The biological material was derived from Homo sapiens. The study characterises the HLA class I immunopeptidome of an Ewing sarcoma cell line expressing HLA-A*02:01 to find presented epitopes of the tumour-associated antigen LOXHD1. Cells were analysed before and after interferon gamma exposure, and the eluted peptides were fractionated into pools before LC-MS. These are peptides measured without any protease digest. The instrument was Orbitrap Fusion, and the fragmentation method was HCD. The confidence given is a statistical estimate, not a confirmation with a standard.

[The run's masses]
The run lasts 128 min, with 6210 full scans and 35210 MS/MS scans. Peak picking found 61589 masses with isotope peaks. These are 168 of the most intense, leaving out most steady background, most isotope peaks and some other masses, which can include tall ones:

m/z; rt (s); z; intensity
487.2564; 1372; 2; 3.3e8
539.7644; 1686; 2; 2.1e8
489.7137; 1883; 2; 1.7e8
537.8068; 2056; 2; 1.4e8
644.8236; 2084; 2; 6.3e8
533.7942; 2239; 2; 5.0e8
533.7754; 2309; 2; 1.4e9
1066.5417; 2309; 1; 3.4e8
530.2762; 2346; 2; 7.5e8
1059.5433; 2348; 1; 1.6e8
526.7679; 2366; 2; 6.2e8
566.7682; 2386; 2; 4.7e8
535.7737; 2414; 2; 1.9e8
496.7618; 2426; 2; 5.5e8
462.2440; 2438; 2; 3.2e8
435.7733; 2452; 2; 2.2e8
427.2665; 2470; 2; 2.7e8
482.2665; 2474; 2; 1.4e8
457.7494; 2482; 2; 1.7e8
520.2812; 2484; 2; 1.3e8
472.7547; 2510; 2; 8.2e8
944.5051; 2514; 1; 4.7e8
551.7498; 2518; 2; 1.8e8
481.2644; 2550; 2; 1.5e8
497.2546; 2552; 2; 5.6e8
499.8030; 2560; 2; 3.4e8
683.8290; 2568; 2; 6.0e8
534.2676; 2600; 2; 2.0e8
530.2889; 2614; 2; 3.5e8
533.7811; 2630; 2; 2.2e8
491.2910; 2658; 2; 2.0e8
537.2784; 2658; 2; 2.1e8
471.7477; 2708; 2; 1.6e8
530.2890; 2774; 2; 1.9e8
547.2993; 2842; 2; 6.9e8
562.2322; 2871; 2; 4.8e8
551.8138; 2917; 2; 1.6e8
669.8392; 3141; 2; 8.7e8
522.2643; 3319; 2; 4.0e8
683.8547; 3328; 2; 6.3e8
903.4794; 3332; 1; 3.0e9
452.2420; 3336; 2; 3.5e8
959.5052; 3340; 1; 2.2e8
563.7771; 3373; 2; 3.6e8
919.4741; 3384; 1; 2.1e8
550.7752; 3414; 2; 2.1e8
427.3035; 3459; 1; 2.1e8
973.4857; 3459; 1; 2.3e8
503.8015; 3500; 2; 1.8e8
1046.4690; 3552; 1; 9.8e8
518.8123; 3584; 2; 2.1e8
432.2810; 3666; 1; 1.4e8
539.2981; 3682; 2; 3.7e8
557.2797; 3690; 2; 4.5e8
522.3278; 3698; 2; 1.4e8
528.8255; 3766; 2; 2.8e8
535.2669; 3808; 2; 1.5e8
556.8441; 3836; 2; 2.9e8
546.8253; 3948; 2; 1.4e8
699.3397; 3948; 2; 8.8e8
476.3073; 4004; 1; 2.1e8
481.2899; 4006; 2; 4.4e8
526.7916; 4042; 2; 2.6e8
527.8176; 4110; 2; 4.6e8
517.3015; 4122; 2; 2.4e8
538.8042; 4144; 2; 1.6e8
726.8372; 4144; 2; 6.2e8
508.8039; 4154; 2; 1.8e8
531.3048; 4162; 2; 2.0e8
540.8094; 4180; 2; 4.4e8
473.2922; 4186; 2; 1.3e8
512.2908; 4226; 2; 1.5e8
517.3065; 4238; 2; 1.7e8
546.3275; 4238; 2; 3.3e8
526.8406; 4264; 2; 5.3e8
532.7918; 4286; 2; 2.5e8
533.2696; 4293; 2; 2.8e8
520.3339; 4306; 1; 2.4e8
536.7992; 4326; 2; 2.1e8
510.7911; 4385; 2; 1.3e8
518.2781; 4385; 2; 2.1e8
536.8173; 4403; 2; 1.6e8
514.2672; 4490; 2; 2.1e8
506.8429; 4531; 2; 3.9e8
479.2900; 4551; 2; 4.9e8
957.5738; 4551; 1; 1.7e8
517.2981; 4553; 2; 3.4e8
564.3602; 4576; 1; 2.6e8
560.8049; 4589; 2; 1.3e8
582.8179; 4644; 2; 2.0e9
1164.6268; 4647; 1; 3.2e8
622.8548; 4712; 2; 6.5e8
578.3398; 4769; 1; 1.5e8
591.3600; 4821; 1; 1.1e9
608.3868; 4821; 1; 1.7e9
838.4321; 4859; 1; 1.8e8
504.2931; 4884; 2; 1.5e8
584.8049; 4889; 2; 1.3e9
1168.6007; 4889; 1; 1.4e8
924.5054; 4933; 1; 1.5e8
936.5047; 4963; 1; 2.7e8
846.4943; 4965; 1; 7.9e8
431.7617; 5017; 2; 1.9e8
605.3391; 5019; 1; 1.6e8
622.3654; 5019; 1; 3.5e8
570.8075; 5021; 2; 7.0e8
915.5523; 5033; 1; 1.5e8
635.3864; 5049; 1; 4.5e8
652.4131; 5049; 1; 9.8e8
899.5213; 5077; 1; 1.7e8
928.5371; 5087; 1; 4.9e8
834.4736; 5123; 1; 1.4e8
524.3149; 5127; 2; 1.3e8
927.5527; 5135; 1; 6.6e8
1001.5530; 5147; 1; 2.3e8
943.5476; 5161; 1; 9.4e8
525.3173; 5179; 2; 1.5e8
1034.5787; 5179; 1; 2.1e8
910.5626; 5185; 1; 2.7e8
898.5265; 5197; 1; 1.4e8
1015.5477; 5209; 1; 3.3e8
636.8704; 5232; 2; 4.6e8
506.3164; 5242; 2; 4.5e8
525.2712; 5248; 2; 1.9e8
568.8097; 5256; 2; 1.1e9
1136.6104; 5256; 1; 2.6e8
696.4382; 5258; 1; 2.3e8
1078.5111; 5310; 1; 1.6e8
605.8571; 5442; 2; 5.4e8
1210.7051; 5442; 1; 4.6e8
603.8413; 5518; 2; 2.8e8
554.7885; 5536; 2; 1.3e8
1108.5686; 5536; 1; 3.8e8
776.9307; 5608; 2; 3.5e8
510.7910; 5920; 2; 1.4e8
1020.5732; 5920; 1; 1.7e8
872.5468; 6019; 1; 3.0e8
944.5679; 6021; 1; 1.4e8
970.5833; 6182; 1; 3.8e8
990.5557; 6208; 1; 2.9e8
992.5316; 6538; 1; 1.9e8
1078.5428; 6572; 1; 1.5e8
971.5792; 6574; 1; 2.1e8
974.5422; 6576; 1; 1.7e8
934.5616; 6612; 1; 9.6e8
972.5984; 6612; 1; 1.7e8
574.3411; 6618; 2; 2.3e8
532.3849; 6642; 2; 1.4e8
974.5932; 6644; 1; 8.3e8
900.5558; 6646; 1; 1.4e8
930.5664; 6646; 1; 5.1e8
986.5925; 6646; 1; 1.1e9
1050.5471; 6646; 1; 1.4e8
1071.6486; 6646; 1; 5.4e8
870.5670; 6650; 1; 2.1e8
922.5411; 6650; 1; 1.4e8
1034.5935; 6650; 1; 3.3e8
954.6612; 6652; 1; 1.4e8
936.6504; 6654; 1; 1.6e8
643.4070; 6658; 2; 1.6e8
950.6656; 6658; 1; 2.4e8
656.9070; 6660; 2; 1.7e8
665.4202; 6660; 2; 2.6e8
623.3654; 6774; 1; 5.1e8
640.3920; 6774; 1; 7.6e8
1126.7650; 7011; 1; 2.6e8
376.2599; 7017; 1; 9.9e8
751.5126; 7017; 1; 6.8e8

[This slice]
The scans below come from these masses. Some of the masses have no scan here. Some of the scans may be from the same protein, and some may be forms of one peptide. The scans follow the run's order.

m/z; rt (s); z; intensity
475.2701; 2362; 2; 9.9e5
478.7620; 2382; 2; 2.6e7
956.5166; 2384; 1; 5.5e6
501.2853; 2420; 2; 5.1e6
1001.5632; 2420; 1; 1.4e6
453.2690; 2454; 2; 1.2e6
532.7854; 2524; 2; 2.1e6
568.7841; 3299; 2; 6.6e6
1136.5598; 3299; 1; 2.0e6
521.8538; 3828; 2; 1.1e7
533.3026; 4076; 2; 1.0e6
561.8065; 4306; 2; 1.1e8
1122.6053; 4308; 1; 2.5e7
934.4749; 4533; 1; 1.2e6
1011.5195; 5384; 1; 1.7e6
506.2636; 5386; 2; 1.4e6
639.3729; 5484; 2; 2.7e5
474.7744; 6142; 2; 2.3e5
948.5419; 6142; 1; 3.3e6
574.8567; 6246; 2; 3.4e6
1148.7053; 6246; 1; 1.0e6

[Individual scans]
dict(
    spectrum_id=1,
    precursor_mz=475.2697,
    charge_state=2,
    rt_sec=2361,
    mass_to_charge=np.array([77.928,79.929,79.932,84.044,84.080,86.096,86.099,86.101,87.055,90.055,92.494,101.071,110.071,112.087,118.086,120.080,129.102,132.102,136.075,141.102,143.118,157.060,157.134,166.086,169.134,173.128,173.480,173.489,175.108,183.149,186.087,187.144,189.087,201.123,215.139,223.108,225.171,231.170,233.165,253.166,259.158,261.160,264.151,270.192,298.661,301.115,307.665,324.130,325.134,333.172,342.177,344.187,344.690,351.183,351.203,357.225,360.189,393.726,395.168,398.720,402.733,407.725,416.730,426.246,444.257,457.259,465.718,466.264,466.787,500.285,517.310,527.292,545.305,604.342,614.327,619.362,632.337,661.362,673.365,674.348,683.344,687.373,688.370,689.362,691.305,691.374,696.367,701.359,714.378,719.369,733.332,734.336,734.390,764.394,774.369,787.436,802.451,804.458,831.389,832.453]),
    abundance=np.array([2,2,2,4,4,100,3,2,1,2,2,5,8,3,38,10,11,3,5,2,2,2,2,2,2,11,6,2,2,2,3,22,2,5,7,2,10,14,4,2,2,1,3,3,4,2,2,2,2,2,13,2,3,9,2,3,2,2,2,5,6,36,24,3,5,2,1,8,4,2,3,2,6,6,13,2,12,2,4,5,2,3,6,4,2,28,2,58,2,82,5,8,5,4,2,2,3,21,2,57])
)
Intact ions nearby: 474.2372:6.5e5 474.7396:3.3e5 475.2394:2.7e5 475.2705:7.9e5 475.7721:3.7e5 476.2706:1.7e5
Annotation: 118.086 y1 +V, 231.170 y2 +L, 270.192 b2 +RI, 357.225 b3 +S, 444.257 b4 +S, 545.305 b5 +T, 632.337 b6 +S, 719.369 b7 +S, 360.189 b7++, 832.453 b8 +L, 416.730 b8++, 253.166 b2-NH3, 426.246 b4-H2O, 527.292 b5-H2O, 264.151 b5-H2O++, 614.327 b6-H2O, 307.665 b6-H2O++, 701.359 b7-H2O, 351.183 b7-H2O++, 407.725 b8-H2O++, 517.310 a5, 604.342 a6, 691.374 a7, 804.458 a8, 466.264 precursor-H2O++, 173.128 int. IS-CO, 189.087 int. ST, 201.123 int. IS, 86.096 imm(L/I), 112.087 imm(R-NH3)
Top candidate: RISSTSSLV [99%]

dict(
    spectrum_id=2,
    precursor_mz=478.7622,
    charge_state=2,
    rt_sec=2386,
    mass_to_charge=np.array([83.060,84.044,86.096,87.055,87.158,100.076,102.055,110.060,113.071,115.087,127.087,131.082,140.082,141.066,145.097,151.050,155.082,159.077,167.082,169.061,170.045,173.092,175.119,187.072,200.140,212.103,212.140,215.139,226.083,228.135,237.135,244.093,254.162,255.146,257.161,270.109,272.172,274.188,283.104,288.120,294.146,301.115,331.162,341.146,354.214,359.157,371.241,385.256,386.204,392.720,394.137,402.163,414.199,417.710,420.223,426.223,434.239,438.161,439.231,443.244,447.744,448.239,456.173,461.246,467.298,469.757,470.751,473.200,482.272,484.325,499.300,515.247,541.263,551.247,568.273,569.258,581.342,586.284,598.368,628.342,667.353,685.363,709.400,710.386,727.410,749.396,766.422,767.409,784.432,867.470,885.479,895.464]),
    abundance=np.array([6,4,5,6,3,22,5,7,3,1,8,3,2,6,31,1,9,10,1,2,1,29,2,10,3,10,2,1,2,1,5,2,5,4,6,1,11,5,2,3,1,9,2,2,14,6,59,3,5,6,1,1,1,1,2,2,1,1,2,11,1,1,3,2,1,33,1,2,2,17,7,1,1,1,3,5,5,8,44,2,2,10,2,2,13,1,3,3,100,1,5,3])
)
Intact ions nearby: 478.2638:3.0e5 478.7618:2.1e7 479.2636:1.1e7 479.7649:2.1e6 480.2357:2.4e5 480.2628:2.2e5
Annotation: 274.188 y2 +RV, 371.241 y3 +P, 484.325 y4 +L, 598.368 y5 +N, 727.410 y6 +E, 784.432 y7 +G, 392.720 y7++, 885.479 y8 +T, 443.244 y8++, 173.092 b2 +AT, 359.157 b4 +GE, 473.200 b5 +N, 586.284 b6 +L, 420.223 b8++ +PR, 100.076 y1-H2O, 257.161 y2-NH3, 354.214 y3-NH3, 467.298 y4-NH3, 581.342 y5-NH3, 709.400 y6-H2O, 710.386 y6-NH3, 766.422 y7-H2O, 767.409 y7-NH3, 867.470 y8-H2O, 434.239 y8-H2O++, 155.082 b2-H2O, 212.103 b3-H2O, 341.146 b4-H2O, 456.173 b5-NH3, 568.273 b6-H2O, 569.258 b6-NH3, 145.097 a2, 331.162 a4, 469.757 precursor-H2O++, 131.082 int. TG-CO, 141.066 int. TG-H2O, 159.077 int. TG, 169.061 int. GE-H2O, 187.072 int. GE, 200.140 int. NL-CO, 226.083 int. EN-H2O, 228.135 int. NL, 244.093 int. EN, 254.162 int. PR, 270.109 int. TGE-H2O, 283.104 int. GEN-H2O, 288.120 int. TGE, 301.115 int. GEN, 402.163 int. TGEN, 414.199 int. GENL, 84.044 imm(E-H2O), 86.096 imm(L/I), 87.055 imm(N), 102.055 imm(E)
Top candidate: ATGENLPRV [99%]

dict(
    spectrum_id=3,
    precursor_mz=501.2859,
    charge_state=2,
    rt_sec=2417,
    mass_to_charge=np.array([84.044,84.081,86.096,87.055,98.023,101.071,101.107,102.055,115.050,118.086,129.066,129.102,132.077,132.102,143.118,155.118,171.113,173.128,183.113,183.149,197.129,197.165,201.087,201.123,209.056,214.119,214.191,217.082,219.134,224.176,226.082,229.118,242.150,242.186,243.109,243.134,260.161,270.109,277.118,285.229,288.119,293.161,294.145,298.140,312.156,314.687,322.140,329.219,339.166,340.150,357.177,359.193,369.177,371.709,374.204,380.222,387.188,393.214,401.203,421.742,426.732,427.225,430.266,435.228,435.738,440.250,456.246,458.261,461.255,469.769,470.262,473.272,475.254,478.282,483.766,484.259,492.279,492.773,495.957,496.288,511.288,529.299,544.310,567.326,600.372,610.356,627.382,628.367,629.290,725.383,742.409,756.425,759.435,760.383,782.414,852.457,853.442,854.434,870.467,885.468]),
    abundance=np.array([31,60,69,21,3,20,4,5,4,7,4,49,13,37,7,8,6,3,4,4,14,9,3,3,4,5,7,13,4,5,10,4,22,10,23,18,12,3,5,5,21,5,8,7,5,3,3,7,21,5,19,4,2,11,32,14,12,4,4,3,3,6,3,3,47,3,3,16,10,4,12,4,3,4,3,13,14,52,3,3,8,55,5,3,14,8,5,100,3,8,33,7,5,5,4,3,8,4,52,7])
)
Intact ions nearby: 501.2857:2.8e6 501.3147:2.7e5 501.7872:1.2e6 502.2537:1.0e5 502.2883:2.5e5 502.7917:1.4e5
Annotation: 132.102 y1 +I, 260.161 y2 +Q, 374.204 y3 +N, 473.272 y4 +V, 544.310 y5 +A, 760.383 y7 +SE, 242.186 b2 +KI, 329.219 b3 +S, 458.261 b4 +E, 529.299 b5 +A, 628.367 b6 +V, 314.687 b6++, 742.409 b7 +N, 371.709 b7++, 870.467 b8 +Q, 435.738 b8++, 242.150 y2-H2O, 243.134 y2-NH3, 357.177 y3-NH3, 456.246 y4-NH3, 224.176 b2-H2O, 440.250 b4-H2O, 511.288 b5-H2O, 610.356 b6-H2O, 725.383 b7-NH3, 852.457 b8-H2O, 853.442 b8-NH3, 426.732 b8-H2O++, 427.225 b8-NH3++, 101.107 a1, 214.191 a2, 430.266 a4, 600.372 a6, 492.279 precursor-H2O++, 492.773 precursor-NH3++, 143.118 int. AV-CO, 171.113 int. AV, 173.128 int. IS-CO, 183.113 int. IS-H2O, 201.087 int. EA, 201.123 int. IS, 214.119 int. VN, 217.082 int. SE, 243.109 int. NQ, 270.109 int. SEA-H2O, 288.119 int. SEA, 387.188 int. SEAV, 401.203 int. ISEA, 84.044 imm(E-H2O), 84.081 imm(K-NH3), 86.096 imm(L/I), 87.055 imm(N), 101.071 imm(Q), 102.055 imm(E)
Top candidate: KISEAVNQI [99%]

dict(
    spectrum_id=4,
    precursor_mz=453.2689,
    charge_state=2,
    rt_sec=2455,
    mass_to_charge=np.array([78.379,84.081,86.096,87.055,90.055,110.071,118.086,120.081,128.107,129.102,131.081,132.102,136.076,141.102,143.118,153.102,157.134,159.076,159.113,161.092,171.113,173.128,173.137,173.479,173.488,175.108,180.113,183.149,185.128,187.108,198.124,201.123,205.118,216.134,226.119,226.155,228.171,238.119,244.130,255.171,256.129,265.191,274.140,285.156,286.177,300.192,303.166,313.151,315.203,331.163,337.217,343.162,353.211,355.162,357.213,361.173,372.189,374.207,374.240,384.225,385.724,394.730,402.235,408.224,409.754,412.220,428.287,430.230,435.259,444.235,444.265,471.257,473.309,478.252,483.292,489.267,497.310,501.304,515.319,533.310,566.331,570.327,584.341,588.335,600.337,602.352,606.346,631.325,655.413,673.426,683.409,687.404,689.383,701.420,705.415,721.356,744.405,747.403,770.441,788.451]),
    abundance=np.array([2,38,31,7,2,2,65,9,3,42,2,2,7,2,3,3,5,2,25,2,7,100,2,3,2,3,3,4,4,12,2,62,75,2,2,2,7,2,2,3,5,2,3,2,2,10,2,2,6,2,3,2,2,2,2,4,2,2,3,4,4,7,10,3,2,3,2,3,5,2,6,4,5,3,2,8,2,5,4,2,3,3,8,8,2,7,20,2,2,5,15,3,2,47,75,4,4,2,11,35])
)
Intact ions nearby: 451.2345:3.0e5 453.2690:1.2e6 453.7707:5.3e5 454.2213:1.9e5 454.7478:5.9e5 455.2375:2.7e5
Annotation: 118.086 y1 +V, 205.118 y2 +S, 478.252 y5 +SSV, 606.346 y6 +K, 705.415 y7 +V, 353.211 y7++, 409.754 y8++ +L, 201.123 b2 +SL, 300.192 b3 +V, 428.287 b4 +K, 515.319 b5 +S, 602.352 b6 +S, 701.420 b7 +V, 788.451 b8 +S, 394.730 b8++, 187.108 y2-H2O, 286.177 y3-H2O, 588.335 y6-H2O, 687.404 y7-H2O, 497.310 b5-H2O, 584.341 b6-H2O, 683.409 b7-H2O, 770.441 b8-H2O, 385.724 b8-H2O++, 173.128 a2, 673.426 a7, 444.265 precursor-H2O++, 198.124 int. KS-H2O, 216.134 int. KS, 228.171 int. VK, 256.129 int. SSV-H2O, 274.140 int. SSV, 285.156 int. KSS-H2O, 303.166 int. KSS, 315.203 int. VKS, 361.173 int. SSVS, 402.235 int. VKSS, 84.081 imm(K-NH3), 86.096 imm(L/I)
Top candidate: SLVKSSVSV [99%]

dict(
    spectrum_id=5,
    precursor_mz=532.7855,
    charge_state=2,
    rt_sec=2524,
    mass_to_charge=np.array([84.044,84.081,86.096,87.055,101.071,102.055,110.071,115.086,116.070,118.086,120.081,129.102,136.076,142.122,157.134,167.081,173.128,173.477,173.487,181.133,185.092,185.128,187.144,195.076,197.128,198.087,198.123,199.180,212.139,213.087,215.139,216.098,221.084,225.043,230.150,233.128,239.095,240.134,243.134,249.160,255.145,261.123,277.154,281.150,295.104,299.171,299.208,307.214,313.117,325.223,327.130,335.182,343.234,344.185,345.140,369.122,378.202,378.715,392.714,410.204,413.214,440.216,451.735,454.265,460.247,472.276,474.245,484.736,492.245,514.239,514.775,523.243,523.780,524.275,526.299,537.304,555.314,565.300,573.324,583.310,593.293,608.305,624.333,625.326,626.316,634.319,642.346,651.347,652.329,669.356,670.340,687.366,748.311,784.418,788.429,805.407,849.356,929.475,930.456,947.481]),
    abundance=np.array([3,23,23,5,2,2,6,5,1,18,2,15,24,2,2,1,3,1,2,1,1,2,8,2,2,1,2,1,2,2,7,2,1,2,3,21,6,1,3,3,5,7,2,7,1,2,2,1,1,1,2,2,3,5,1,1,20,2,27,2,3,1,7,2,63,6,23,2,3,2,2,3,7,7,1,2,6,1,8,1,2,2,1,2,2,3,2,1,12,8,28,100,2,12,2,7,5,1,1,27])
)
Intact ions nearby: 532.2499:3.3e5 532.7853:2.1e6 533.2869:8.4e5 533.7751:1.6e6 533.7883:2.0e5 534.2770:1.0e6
Annotation: 118.086 y1 +V, 281.150 y2 +Y, 378.202 y3 +P, 492.245 y4 +N, 593.293 y5 +T, 230.150 b2 +KT, 343.234 b3 +L, 472.276 b4 +E, 573.324 b5 +T, 687.366 b6 +N, 344.185 b6++, 784.418 b7 +P, 392.714 b7++, 947.481 b8 +Y, 474.245 b8++, 212.139 b2-H2O, 325.223 b3-H2O, 454.265 b4-H2O, 555.314 b5-H2O, 669.356 b6-H2O, 670.340 b6-NH3, 335.182 b6-H2O++, 929.475 b8-H2O, 930.456 b8-NH3, 523.780 precursor-H2O++, 524.275 precursor-NH3++, 187.144 int. TL-CO, 197.128 int. TL-H2O, 198.087 int. TN-H2O, 215.139 int. TL, 216.098 int. TN, 233.128 int. PY-CO, 243.134 int. LE, 261.123 int. PY, 327.130 int. ETN-H2O, 345.140 int. ETN, 84.044 imm(E-H2O), 84.081 imm(K-NH3), 86.096 imm(L/I), 87.055 imm(N), 102.055 imm(E), 136.076 imm(Y)
Top candidate: KTLETNPYV [99%]

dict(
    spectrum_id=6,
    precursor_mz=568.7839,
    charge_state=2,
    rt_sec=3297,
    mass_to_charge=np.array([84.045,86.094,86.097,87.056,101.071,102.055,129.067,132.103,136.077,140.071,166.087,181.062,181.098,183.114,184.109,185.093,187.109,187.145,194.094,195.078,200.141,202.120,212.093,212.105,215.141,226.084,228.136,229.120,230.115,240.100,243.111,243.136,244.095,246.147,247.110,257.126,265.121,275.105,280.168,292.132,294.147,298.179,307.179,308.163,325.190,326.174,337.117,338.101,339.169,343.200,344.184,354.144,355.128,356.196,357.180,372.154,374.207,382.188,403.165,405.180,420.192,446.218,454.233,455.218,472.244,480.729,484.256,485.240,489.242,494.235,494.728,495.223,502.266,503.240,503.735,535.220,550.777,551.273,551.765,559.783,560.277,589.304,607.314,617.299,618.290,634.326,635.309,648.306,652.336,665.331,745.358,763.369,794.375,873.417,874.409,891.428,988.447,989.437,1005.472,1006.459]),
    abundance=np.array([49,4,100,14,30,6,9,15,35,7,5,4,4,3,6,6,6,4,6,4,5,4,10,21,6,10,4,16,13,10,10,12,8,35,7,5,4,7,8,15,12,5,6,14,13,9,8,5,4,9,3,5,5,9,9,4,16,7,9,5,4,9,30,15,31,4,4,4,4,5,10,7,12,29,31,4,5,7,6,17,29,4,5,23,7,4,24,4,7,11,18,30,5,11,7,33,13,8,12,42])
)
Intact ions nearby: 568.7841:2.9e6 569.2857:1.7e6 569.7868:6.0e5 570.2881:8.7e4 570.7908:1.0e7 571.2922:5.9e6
Annotation: 132.103 y1 +L, 246.147 y2 +N, 374.207 y3 +Q, 502.266 y4 +Q, 665.331 y5 +Y, 794.375 y6 +E, 230.115 b2 +QT, 343.200 b3 +I, 472.244 b4 +E, 635.309 b5 +Y, 763.369 b6 +Q, 891.428 b7 +Q, 1005.472 b8 +N, 228.136 y2-H2O, 229.120 y2-NH3, 356.196 y3-H2O, 357.180 y3-NH3, 484.256 y4-H2O, 485.240 y4-NH3, 648.306 y5-NH3, 212.105 b2-H2O, 325.190 b3-H2O, 326.174 b3-NH3, 454.233 b4-H2O, 455.218 b4-NH3, 617.299 b5-H2O, 745.358 b6-H2O, 873.417 b7-H2O, 874.409 b7-NH3, 988.447 b8-NH3, 101.071 a1, 202.120 a2, 607.314 a5, 559.783 precursor-H2O++, 560.277 precursor-NH3++, 187.145 int. TI-CO, 215.141 int. TI, 243.111 int. QN, 243.136 int. IE, 257.126 int. QQ, 292.132 int. YQ, 344.184 int. TIE, 420.192 int. YQQ, 84.045 imm(E-H2O), 86.097 imm(L/I), 87.056 imm(N), 102.055 imm(E), 136.077 imm(Y)
Top candidate: QTIEYQQNL [99%]

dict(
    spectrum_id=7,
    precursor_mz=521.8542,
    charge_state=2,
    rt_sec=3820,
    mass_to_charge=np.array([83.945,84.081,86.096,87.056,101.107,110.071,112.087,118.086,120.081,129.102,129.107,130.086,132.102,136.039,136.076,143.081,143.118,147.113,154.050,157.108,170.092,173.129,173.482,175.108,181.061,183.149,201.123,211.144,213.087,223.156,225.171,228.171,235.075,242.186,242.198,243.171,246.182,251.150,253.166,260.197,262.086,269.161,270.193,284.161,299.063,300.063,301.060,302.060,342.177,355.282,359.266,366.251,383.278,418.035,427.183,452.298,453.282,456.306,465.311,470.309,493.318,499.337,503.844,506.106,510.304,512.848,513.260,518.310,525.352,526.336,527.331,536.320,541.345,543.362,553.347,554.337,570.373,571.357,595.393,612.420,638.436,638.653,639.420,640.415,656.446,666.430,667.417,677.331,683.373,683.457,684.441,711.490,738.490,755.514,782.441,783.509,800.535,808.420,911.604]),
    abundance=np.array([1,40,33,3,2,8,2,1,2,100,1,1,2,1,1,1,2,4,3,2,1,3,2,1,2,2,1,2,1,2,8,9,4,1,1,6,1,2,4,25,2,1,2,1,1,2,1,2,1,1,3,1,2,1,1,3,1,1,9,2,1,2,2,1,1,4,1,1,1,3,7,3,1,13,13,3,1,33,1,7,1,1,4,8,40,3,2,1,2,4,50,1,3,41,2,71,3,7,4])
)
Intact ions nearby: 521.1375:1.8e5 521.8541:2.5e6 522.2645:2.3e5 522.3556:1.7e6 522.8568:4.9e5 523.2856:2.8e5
Annotation: 132.102 y1 +L, 260.197 y2 +K, 359.266 y3 +V, 270.193 b2 +RI, 383.278 b3 +I, 470.309 b4 +S, 571.357 b5 +T, 684.441 b6 +I, 783.509 b7 +V, 911.604 b8 +K, 456.306 b8++, 242.186 y2-H2O, 243.171 y2-NH3, 253.166 b2-NH3, 366.251 b3-NH3, 452.298 b4-H2O, 453.282 b4-NH3, 553.347 b5-H2O, 666.430 b6-H2O, 667.417 b6-NH3, 242.198 a2, 355.282 a3, 543.362 a5, 656.446 a6, 755.514 a7, 512.848 precursor-H2O++, 173.129 int. IS-CO, 201.123 int. IS, 228.171 int. VK, 84.081 imm(K-NH3), 86.096 imm(L/I), 101.107 imm(K), 112.087 imm(R-NH3)
Top candidate: RIISTIVKL [99%]

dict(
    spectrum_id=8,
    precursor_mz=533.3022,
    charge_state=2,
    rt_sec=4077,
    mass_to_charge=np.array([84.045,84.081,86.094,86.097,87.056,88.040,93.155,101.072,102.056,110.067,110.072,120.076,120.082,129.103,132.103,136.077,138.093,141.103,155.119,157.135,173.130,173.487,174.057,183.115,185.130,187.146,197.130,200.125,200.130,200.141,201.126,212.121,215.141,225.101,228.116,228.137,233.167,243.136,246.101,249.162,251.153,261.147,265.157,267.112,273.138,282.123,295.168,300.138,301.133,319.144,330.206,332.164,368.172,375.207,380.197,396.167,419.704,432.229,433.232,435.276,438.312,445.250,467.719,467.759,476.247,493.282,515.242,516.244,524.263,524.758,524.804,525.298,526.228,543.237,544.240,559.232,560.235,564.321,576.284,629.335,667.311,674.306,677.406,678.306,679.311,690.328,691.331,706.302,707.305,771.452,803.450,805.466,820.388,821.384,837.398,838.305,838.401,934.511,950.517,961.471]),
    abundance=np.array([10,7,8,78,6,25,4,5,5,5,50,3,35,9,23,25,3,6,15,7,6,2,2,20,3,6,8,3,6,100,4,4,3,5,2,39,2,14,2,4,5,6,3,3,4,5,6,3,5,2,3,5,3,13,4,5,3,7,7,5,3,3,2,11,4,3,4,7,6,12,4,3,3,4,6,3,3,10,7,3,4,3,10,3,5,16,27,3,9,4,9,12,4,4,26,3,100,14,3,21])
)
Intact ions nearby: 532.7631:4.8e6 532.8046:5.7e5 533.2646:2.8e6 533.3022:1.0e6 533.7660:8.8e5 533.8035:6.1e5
Annotation: 132.103 y1 +I, 261.147 y2 +E, 185.130 b2 +AL, 435.276 b4 +LH, 564.321 b5 +E, 677.406 b6 +I, 805.466 b7 +Q, 934.511 b8 +E, 467.759 b8++, 243.136 y2-H2O, 157.135 a2, 380.197 int. LHE, 493.282 int. LLHE, 84.045 imm(E-H2O), 86.097 imm(L/I), 101.072 imm(Q), 102.056 imm(E), 110.072 imm(H)
Top candidate: ALLHEIQEI [99%]

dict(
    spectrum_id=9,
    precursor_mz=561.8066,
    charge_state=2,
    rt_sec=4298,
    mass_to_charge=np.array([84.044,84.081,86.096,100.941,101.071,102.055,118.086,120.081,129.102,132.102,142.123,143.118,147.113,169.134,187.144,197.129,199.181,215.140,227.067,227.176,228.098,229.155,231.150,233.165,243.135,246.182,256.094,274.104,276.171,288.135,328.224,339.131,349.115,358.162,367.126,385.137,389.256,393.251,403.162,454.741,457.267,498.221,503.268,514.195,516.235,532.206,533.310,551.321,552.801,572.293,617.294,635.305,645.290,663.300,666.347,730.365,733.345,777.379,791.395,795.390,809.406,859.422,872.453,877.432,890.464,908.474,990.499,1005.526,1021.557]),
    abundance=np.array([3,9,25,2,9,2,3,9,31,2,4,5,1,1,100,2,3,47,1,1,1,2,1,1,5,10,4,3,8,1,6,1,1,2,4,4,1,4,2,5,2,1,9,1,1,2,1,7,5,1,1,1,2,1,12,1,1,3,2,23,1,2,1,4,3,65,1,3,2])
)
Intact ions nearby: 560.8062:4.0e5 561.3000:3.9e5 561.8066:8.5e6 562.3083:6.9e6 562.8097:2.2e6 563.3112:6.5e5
Annotation: 118.086 y1 +V, 246.182 y2 +K, 393.251 y3 +F, 551.321 y5 +GT, 666.347 y6 +D, 795.390 y7 +E, 908.474 y8 +L, 454.741 y8++, 1021.557 y9 +L, 215.140 b2 +TL, 328.224 b3 +L, 457.267 b4 +E, 572.293 b5 +D, 730.365 b7 +GT, 877.432 b8 +F, 1005.526 b9 +K, 503.268 b9++, 229.155 y2-NH3, 533.310 y5-H2O, 777.379 y7-H2O, 890.464 y8-H2O, 197.129 b2-H2O, 859.422 b8-H2O, 187.144 a2, 552.801 precursor-H2O++, 199.181 int. LL-CO, 227.176 int. LL, 243.135 int. LE, 256.094 int. DGT-H2O, 274.104 int. DGT, 276.171 int. FK, 358.162 int. LED, 84.044 imm(E-H2O), 84.081 imm(K-NH3), 86.096 imm(L/I), 102.055 imm(E), 120.081 imm(F)
Top candidate: TLLEDGTFKV [99%]

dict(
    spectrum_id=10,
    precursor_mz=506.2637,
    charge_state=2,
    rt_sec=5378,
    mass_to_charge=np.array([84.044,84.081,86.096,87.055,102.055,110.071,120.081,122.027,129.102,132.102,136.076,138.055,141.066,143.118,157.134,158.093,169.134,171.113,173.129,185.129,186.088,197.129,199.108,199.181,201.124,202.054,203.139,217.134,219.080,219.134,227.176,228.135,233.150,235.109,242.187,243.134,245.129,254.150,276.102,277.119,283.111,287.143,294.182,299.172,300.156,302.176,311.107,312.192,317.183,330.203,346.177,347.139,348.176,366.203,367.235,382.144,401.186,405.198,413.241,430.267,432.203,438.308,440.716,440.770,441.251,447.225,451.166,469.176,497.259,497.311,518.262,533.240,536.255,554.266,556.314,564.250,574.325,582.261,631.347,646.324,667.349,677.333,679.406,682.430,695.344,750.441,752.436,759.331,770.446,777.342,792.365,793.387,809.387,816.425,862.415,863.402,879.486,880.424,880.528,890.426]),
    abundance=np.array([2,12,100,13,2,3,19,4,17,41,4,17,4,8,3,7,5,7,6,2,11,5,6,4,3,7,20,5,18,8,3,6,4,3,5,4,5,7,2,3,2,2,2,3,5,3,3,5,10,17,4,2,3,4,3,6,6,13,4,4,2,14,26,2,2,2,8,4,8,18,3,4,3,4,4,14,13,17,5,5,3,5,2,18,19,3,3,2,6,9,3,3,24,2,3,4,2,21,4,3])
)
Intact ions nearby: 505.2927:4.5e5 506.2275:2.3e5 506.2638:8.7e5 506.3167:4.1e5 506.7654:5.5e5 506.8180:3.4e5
Annotation: 132.102 y1 +L, 203.139 y2 +A, 317.183 y3 +N, 430.267 y4 +I, 219.080 b2 +AM[+15.9949], 382.144 b3 +Y, 469.176 b4 +S, 582.261 b5 +L, 695.344 b6 +I, 809.387 b7 +N, 880.424 b8 +A, 185.129 y2-H2O, 299.172 y3-H2O, 300.156 y3-NH3, 413.241 y4-NH3, 451.166 b4-H2O, 518.262 b5-CH4SO, 564.250 b5-H2O, 631.347 b6-CH4SO, 677.333 b6-H2O, 792.365 b7-NH3, 816.425 b8-CH4SO, 862.415 b8-H2O, 863.402 b8-NH3, 554.266 a5, 667.349 a6, 497.259 precursor-H2O++, 158.093 int. NA-CO, 173.129 int. SL-CO, 186.088 int. NA, 199.181 int. LI-CO, 201.124 int. SL, 227.176 int. LI, 228.135 int. IN, 283.111 int. M[+15.9949]Y-CO, 311.107 int. M[+15.9949]Y, 86.096 imm(L/I), 87.055 imm(N), 136.076 imm(Y)
Top candidate: AM[+15.9949]YSLINAL [99%]

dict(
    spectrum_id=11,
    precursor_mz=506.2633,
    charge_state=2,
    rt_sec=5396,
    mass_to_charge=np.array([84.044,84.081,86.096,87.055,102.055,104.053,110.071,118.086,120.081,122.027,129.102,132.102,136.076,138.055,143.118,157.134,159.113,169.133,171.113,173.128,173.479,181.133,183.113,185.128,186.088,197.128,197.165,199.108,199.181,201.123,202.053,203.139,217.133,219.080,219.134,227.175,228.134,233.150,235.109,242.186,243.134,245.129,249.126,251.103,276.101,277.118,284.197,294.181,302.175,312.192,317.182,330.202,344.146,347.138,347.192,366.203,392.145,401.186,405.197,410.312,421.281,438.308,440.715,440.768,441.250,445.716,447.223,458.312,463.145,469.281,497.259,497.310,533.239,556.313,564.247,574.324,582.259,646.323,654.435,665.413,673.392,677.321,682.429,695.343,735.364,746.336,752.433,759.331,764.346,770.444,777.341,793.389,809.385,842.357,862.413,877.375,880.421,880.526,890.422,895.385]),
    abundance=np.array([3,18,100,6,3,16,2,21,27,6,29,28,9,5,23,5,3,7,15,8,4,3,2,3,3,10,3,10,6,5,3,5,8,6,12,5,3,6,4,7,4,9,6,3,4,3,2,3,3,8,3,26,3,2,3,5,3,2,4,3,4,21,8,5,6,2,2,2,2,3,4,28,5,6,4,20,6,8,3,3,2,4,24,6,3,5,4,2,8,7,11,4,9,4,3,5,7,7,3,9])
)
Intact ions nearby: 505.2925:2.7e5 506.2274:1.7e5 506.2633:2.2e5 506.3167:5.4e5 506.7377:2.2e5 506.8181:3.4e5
Same precursor as scan 10 and at about the same time. Recurring here: scan 10's b2, b5, b6, b7, b8, y1, y2 and y3.
Annotation: 132.102 y1 +L, 203.139 y2 +A, 317.182 y3 +N, 219.080 b2 +AM[+15.9949], 582.259 b5 +YSL, 695.343 b6 +I, 809.385 b7 +N, 880.421 b8 +A, 185.128 y2-H2O, 564.247 b5-H2O, 862.413 b8-H2O, 497.259 precursor-H2O++, 86.096 imm(L/I), 87.055 imm(N), 104.053 imm(M), 136.076 imm(Y)
Top candidate: AM[+15.9949]YSLINAL [99%]
Another precursor seems to contribute: GLIDDYSMV/2 at m/z 506.74, with 118.086 y1, 171.113 b2, 249.126 y2, 284.197 b3, 764.346 b7, 842.357 y7, 895.385 b8

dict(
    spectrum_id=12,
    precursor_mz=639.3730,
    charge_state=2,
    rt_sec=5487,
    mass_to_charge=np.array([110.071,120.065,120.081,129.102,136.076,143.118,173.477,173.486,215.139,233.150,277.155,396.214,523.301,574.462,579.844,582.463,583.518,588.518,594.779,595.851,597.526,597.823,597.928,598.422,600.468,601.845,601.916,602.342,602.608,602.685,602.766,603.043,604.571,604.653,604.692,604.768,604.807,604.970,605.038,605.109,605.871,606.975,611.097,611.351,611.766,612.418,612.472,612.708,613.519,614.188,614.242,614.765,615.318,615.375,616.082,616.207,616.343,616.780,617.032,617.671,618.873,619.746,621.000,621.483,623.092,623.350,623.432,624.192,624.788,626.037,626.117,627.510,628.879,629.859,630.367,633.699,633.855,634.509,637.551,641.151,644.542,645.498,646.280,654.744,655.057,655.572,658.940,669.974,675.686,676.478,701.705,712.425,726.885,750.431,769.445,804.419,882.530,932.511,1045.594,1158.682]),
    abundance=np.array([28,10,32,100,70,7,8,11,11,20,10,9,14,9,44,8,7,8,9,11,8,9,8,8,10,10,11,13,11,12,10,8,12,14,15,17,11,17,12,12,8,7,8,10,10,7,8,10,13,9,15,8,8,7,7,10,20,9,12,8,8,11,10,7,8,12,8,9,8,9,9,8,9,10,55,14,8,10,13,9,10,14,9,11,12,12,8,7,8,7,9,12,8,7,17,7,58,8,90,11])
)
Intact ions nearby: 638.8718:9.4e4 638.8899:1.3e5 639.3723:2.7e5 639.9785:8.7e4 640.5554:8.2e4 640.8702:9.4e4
Annotation: 120.065 y1 +T, 233.150 y2 +L, 396.214 y3 +Y, 712.425 b6, 769.445 b7 +G, 882.530 b8 +L, 1045.594 b9 +Y, 523.301 b9++, 1158.682 b10 +L, 579.844 b10++, 215.139 y2-H2O, 630.367 precursor-H2O++, 136.076 imm(Y)
Top candidate: KILEDIGLYLT [99%]

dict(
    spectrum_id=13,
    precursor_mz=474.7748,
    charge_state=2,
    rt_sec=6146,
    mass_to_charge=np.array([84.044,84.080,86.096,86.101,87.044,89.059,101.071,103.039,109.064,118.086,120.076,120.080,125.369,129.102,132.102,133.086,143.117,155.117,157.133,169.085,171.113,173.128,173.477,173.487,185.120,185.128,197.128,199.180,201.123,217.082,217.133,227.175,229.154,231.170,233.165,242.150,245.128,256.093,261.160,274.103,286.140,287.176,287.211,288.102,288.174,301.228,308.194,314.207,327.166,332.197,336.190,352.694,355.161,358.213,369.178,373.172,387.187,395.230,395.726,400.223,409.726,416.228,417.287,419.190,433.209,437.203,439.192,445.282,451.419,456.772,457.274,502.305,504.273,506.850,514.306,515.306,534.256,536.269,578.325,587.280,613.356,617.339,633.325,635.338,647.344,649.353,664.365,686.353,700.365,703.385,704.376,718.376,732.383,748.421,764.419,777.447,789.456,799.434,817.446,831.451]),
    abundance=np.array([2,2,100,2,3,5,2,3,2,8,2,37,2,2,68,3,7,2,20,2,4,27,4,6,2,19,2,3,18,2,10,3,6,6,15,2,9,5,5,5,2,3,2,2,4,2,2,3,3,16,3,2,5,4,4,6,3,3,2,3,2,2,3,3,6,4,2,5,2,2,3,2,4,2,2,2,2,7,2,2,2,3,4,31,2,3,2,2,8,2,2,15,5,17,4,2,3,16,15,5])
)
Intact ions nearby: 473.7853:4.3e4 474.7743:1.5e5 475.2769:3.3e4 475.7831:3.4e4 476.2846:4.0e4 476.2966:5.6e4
Annotation: 132.102 y1 +L, 231.170 y2 +V, 764.419 y7, 185.128 b2 +AL, 332.197 b3 +F, 445.282 b4 +I, 502.305 b5 +G, 718.376 b7 +DT, 817.446 b8 +V, 314.207 y3-H2O, 700.365 b7-H2O, 799.434 b8-H2O, 157.133 a2, 417.287 a4, 143.117 int. IG-CO, 171.113 int. IG, 173.128 int. TV-CO, 201.123 int. TV, 217.082 int. DT, 233.165 int. LF-CO, 256.093 int. GDT-H2O, 261.160 int. LF, 274.103 int. GDT, 286.140 int. IGD, 373.172 int. GDTV, 387.187 int. IGDT, 433.209 int. FIGD, 86.096 imm(L/I), 120.080 imm(F)
Top candidate: ALFIGDTVL [99%]

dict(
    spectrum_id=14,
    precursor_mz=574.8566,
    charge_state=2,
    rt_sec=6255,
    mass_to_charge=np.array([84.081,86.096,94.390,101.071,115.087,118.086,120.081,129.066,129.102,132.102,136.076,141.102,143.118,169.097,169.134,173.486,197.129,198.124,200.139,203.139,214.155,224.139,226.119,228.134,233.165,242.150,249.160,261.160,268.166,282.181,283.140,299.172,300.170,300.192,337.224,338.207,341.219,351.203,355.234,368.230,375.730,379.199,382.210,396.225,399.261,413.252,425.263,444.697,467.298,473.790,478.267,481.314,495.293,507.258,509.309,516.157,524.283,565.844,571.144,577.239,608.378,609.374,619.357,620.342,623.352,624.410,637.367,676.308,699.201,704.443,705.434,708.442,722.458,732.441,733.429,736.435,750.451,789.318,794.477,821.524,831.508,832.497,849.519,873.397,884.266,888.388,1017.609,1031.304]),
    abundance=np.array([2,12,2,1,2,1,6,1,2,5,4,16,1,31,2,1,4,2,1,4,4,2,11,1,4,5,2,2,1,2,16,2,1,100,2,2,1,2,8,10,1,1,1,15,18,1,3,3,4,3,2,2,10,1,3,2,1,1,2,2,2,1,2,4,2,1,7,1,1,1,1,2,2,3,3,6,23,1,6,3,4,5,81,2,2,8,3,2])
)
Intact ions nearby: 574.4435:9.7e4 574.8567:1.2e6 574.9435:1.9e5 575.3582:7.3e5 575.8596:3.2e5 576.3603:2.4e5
Annotation: 132.102 y1 +L, 203.139 y2 +A, 300.192 y3 +P, 399.261 y4 +V, 794.477 y8, 242.150 b2 +QL, 355.234 b3 +L, 637.367 b6 +PQG, 750.451 b7 +I, 849.519 b8 +V, 1017.609 b10 +PA, 282.181 y3-H2O, 224.139 b2-H2O, 337.224 b3-H2O, 338.207 b3-NH3, 619.357 b6-H2O, 620.342 b6-NH3, 732.441 b7-H2O, 733.429 b7-NH3, 831.508 b8-H2O, 832.497 b8-NH3, 101.071 a1, 214.155 a2, 609.374 a6, 722.458 a7, 821.524 a8, 141.102 int. PA-CO, 169.097 int. PA, 169.134 int. VP-CO, 197.129 int. VP, 198.124 int. PQ-CO, 226.119 int. PQ, 268.166 int. VPA, 283.140 int. PQG, 299.172 int. QGI, 396.225 int. LPQG, 495.293 int. PQGIV, 86.096 imm(L/I)
Top candidate: QLLPQGIVPAL [99%]

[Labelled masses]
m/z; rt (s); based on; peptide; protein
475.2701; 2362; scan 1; RISSTSSLV; BDP1
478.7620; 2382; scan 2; ATGENLPRV; API5
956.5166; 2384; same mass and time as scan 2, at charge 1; ATGENLPRV; API5
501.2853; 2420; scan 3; KISEAVNQI; DHX57
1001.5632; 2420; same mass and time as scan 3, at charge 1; KISEAVNQI; DHX57
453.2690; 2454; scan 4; SLVKSSVSV; BDP1
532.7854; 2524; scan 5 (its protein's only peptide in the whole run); KTLETNPYV; ATP23 (rests on one peptide)
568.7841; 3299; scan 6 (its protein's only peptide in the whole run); QTIEYQQNL; CCDC152 (rests on one peptide)
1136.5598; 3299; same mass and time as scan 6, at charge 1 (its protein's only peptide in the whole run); QTIEYQQNL; CCDC152 (rests on one peptide)
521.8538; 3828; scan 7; RIISTIVKL; DHX57
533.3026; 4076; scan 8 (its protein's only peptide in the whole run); ALLHEIQEI; TMCC1 (rests on one peptide)
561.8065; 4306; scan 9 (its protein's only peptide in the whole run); TLLEDGTFKV; NMRAL1 (rests on one peptide)
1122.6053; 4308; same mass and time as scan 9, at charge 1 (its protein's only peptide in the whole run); TLLEDGTFKV; NMRAL1 (rests on one peptide)
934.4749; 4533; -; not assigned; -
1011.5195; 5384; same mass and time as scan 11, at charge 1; AM[+15.9949]YSLINAL; KIAA0586
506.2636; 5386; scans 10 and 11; AM[+15.9949]YSLINAL; KIAA0586
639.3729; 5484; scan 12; KILEDIGLYLT; KIAA0586
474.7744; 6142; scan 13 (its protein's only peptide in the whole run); ALFIGDTVL; SUPT16H (rests on one peptide)
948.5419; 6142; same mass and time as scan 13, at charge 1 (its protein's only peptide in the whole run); ALFIGDTVL; SUPT16H (rests on one peptide)
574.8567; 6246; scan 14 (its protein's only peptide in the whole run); QLLPQGIVPAL; TMCO6 (rests on one peptide)
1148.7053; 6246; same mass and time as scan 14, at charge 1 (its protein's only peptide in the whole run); QLLPQGIVPAL; TMCO6 (rests on one peptide)

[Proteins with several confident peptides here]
- Scans 1 and 4: 2 peptides of Transcription factor TFIIIB component B'' homolog (BDP1, A6H8Y1). These scans cover residues 97-111 of its 2624 residues.
- Scans 3 and 7: 2 peptides of Putative ATP-dependent RNA helicase DHX57 (DHX57, Q6P158). These scans cover residues 231-239 and 1374-1382 of its 1386 residues.
- Scans 10, 11 and 12: 2 peptides of Protein TALPID3 (KIAA0586, Q9BVV6). These scans cover residues 501-509 and 1245-1255 of its 1533 residues.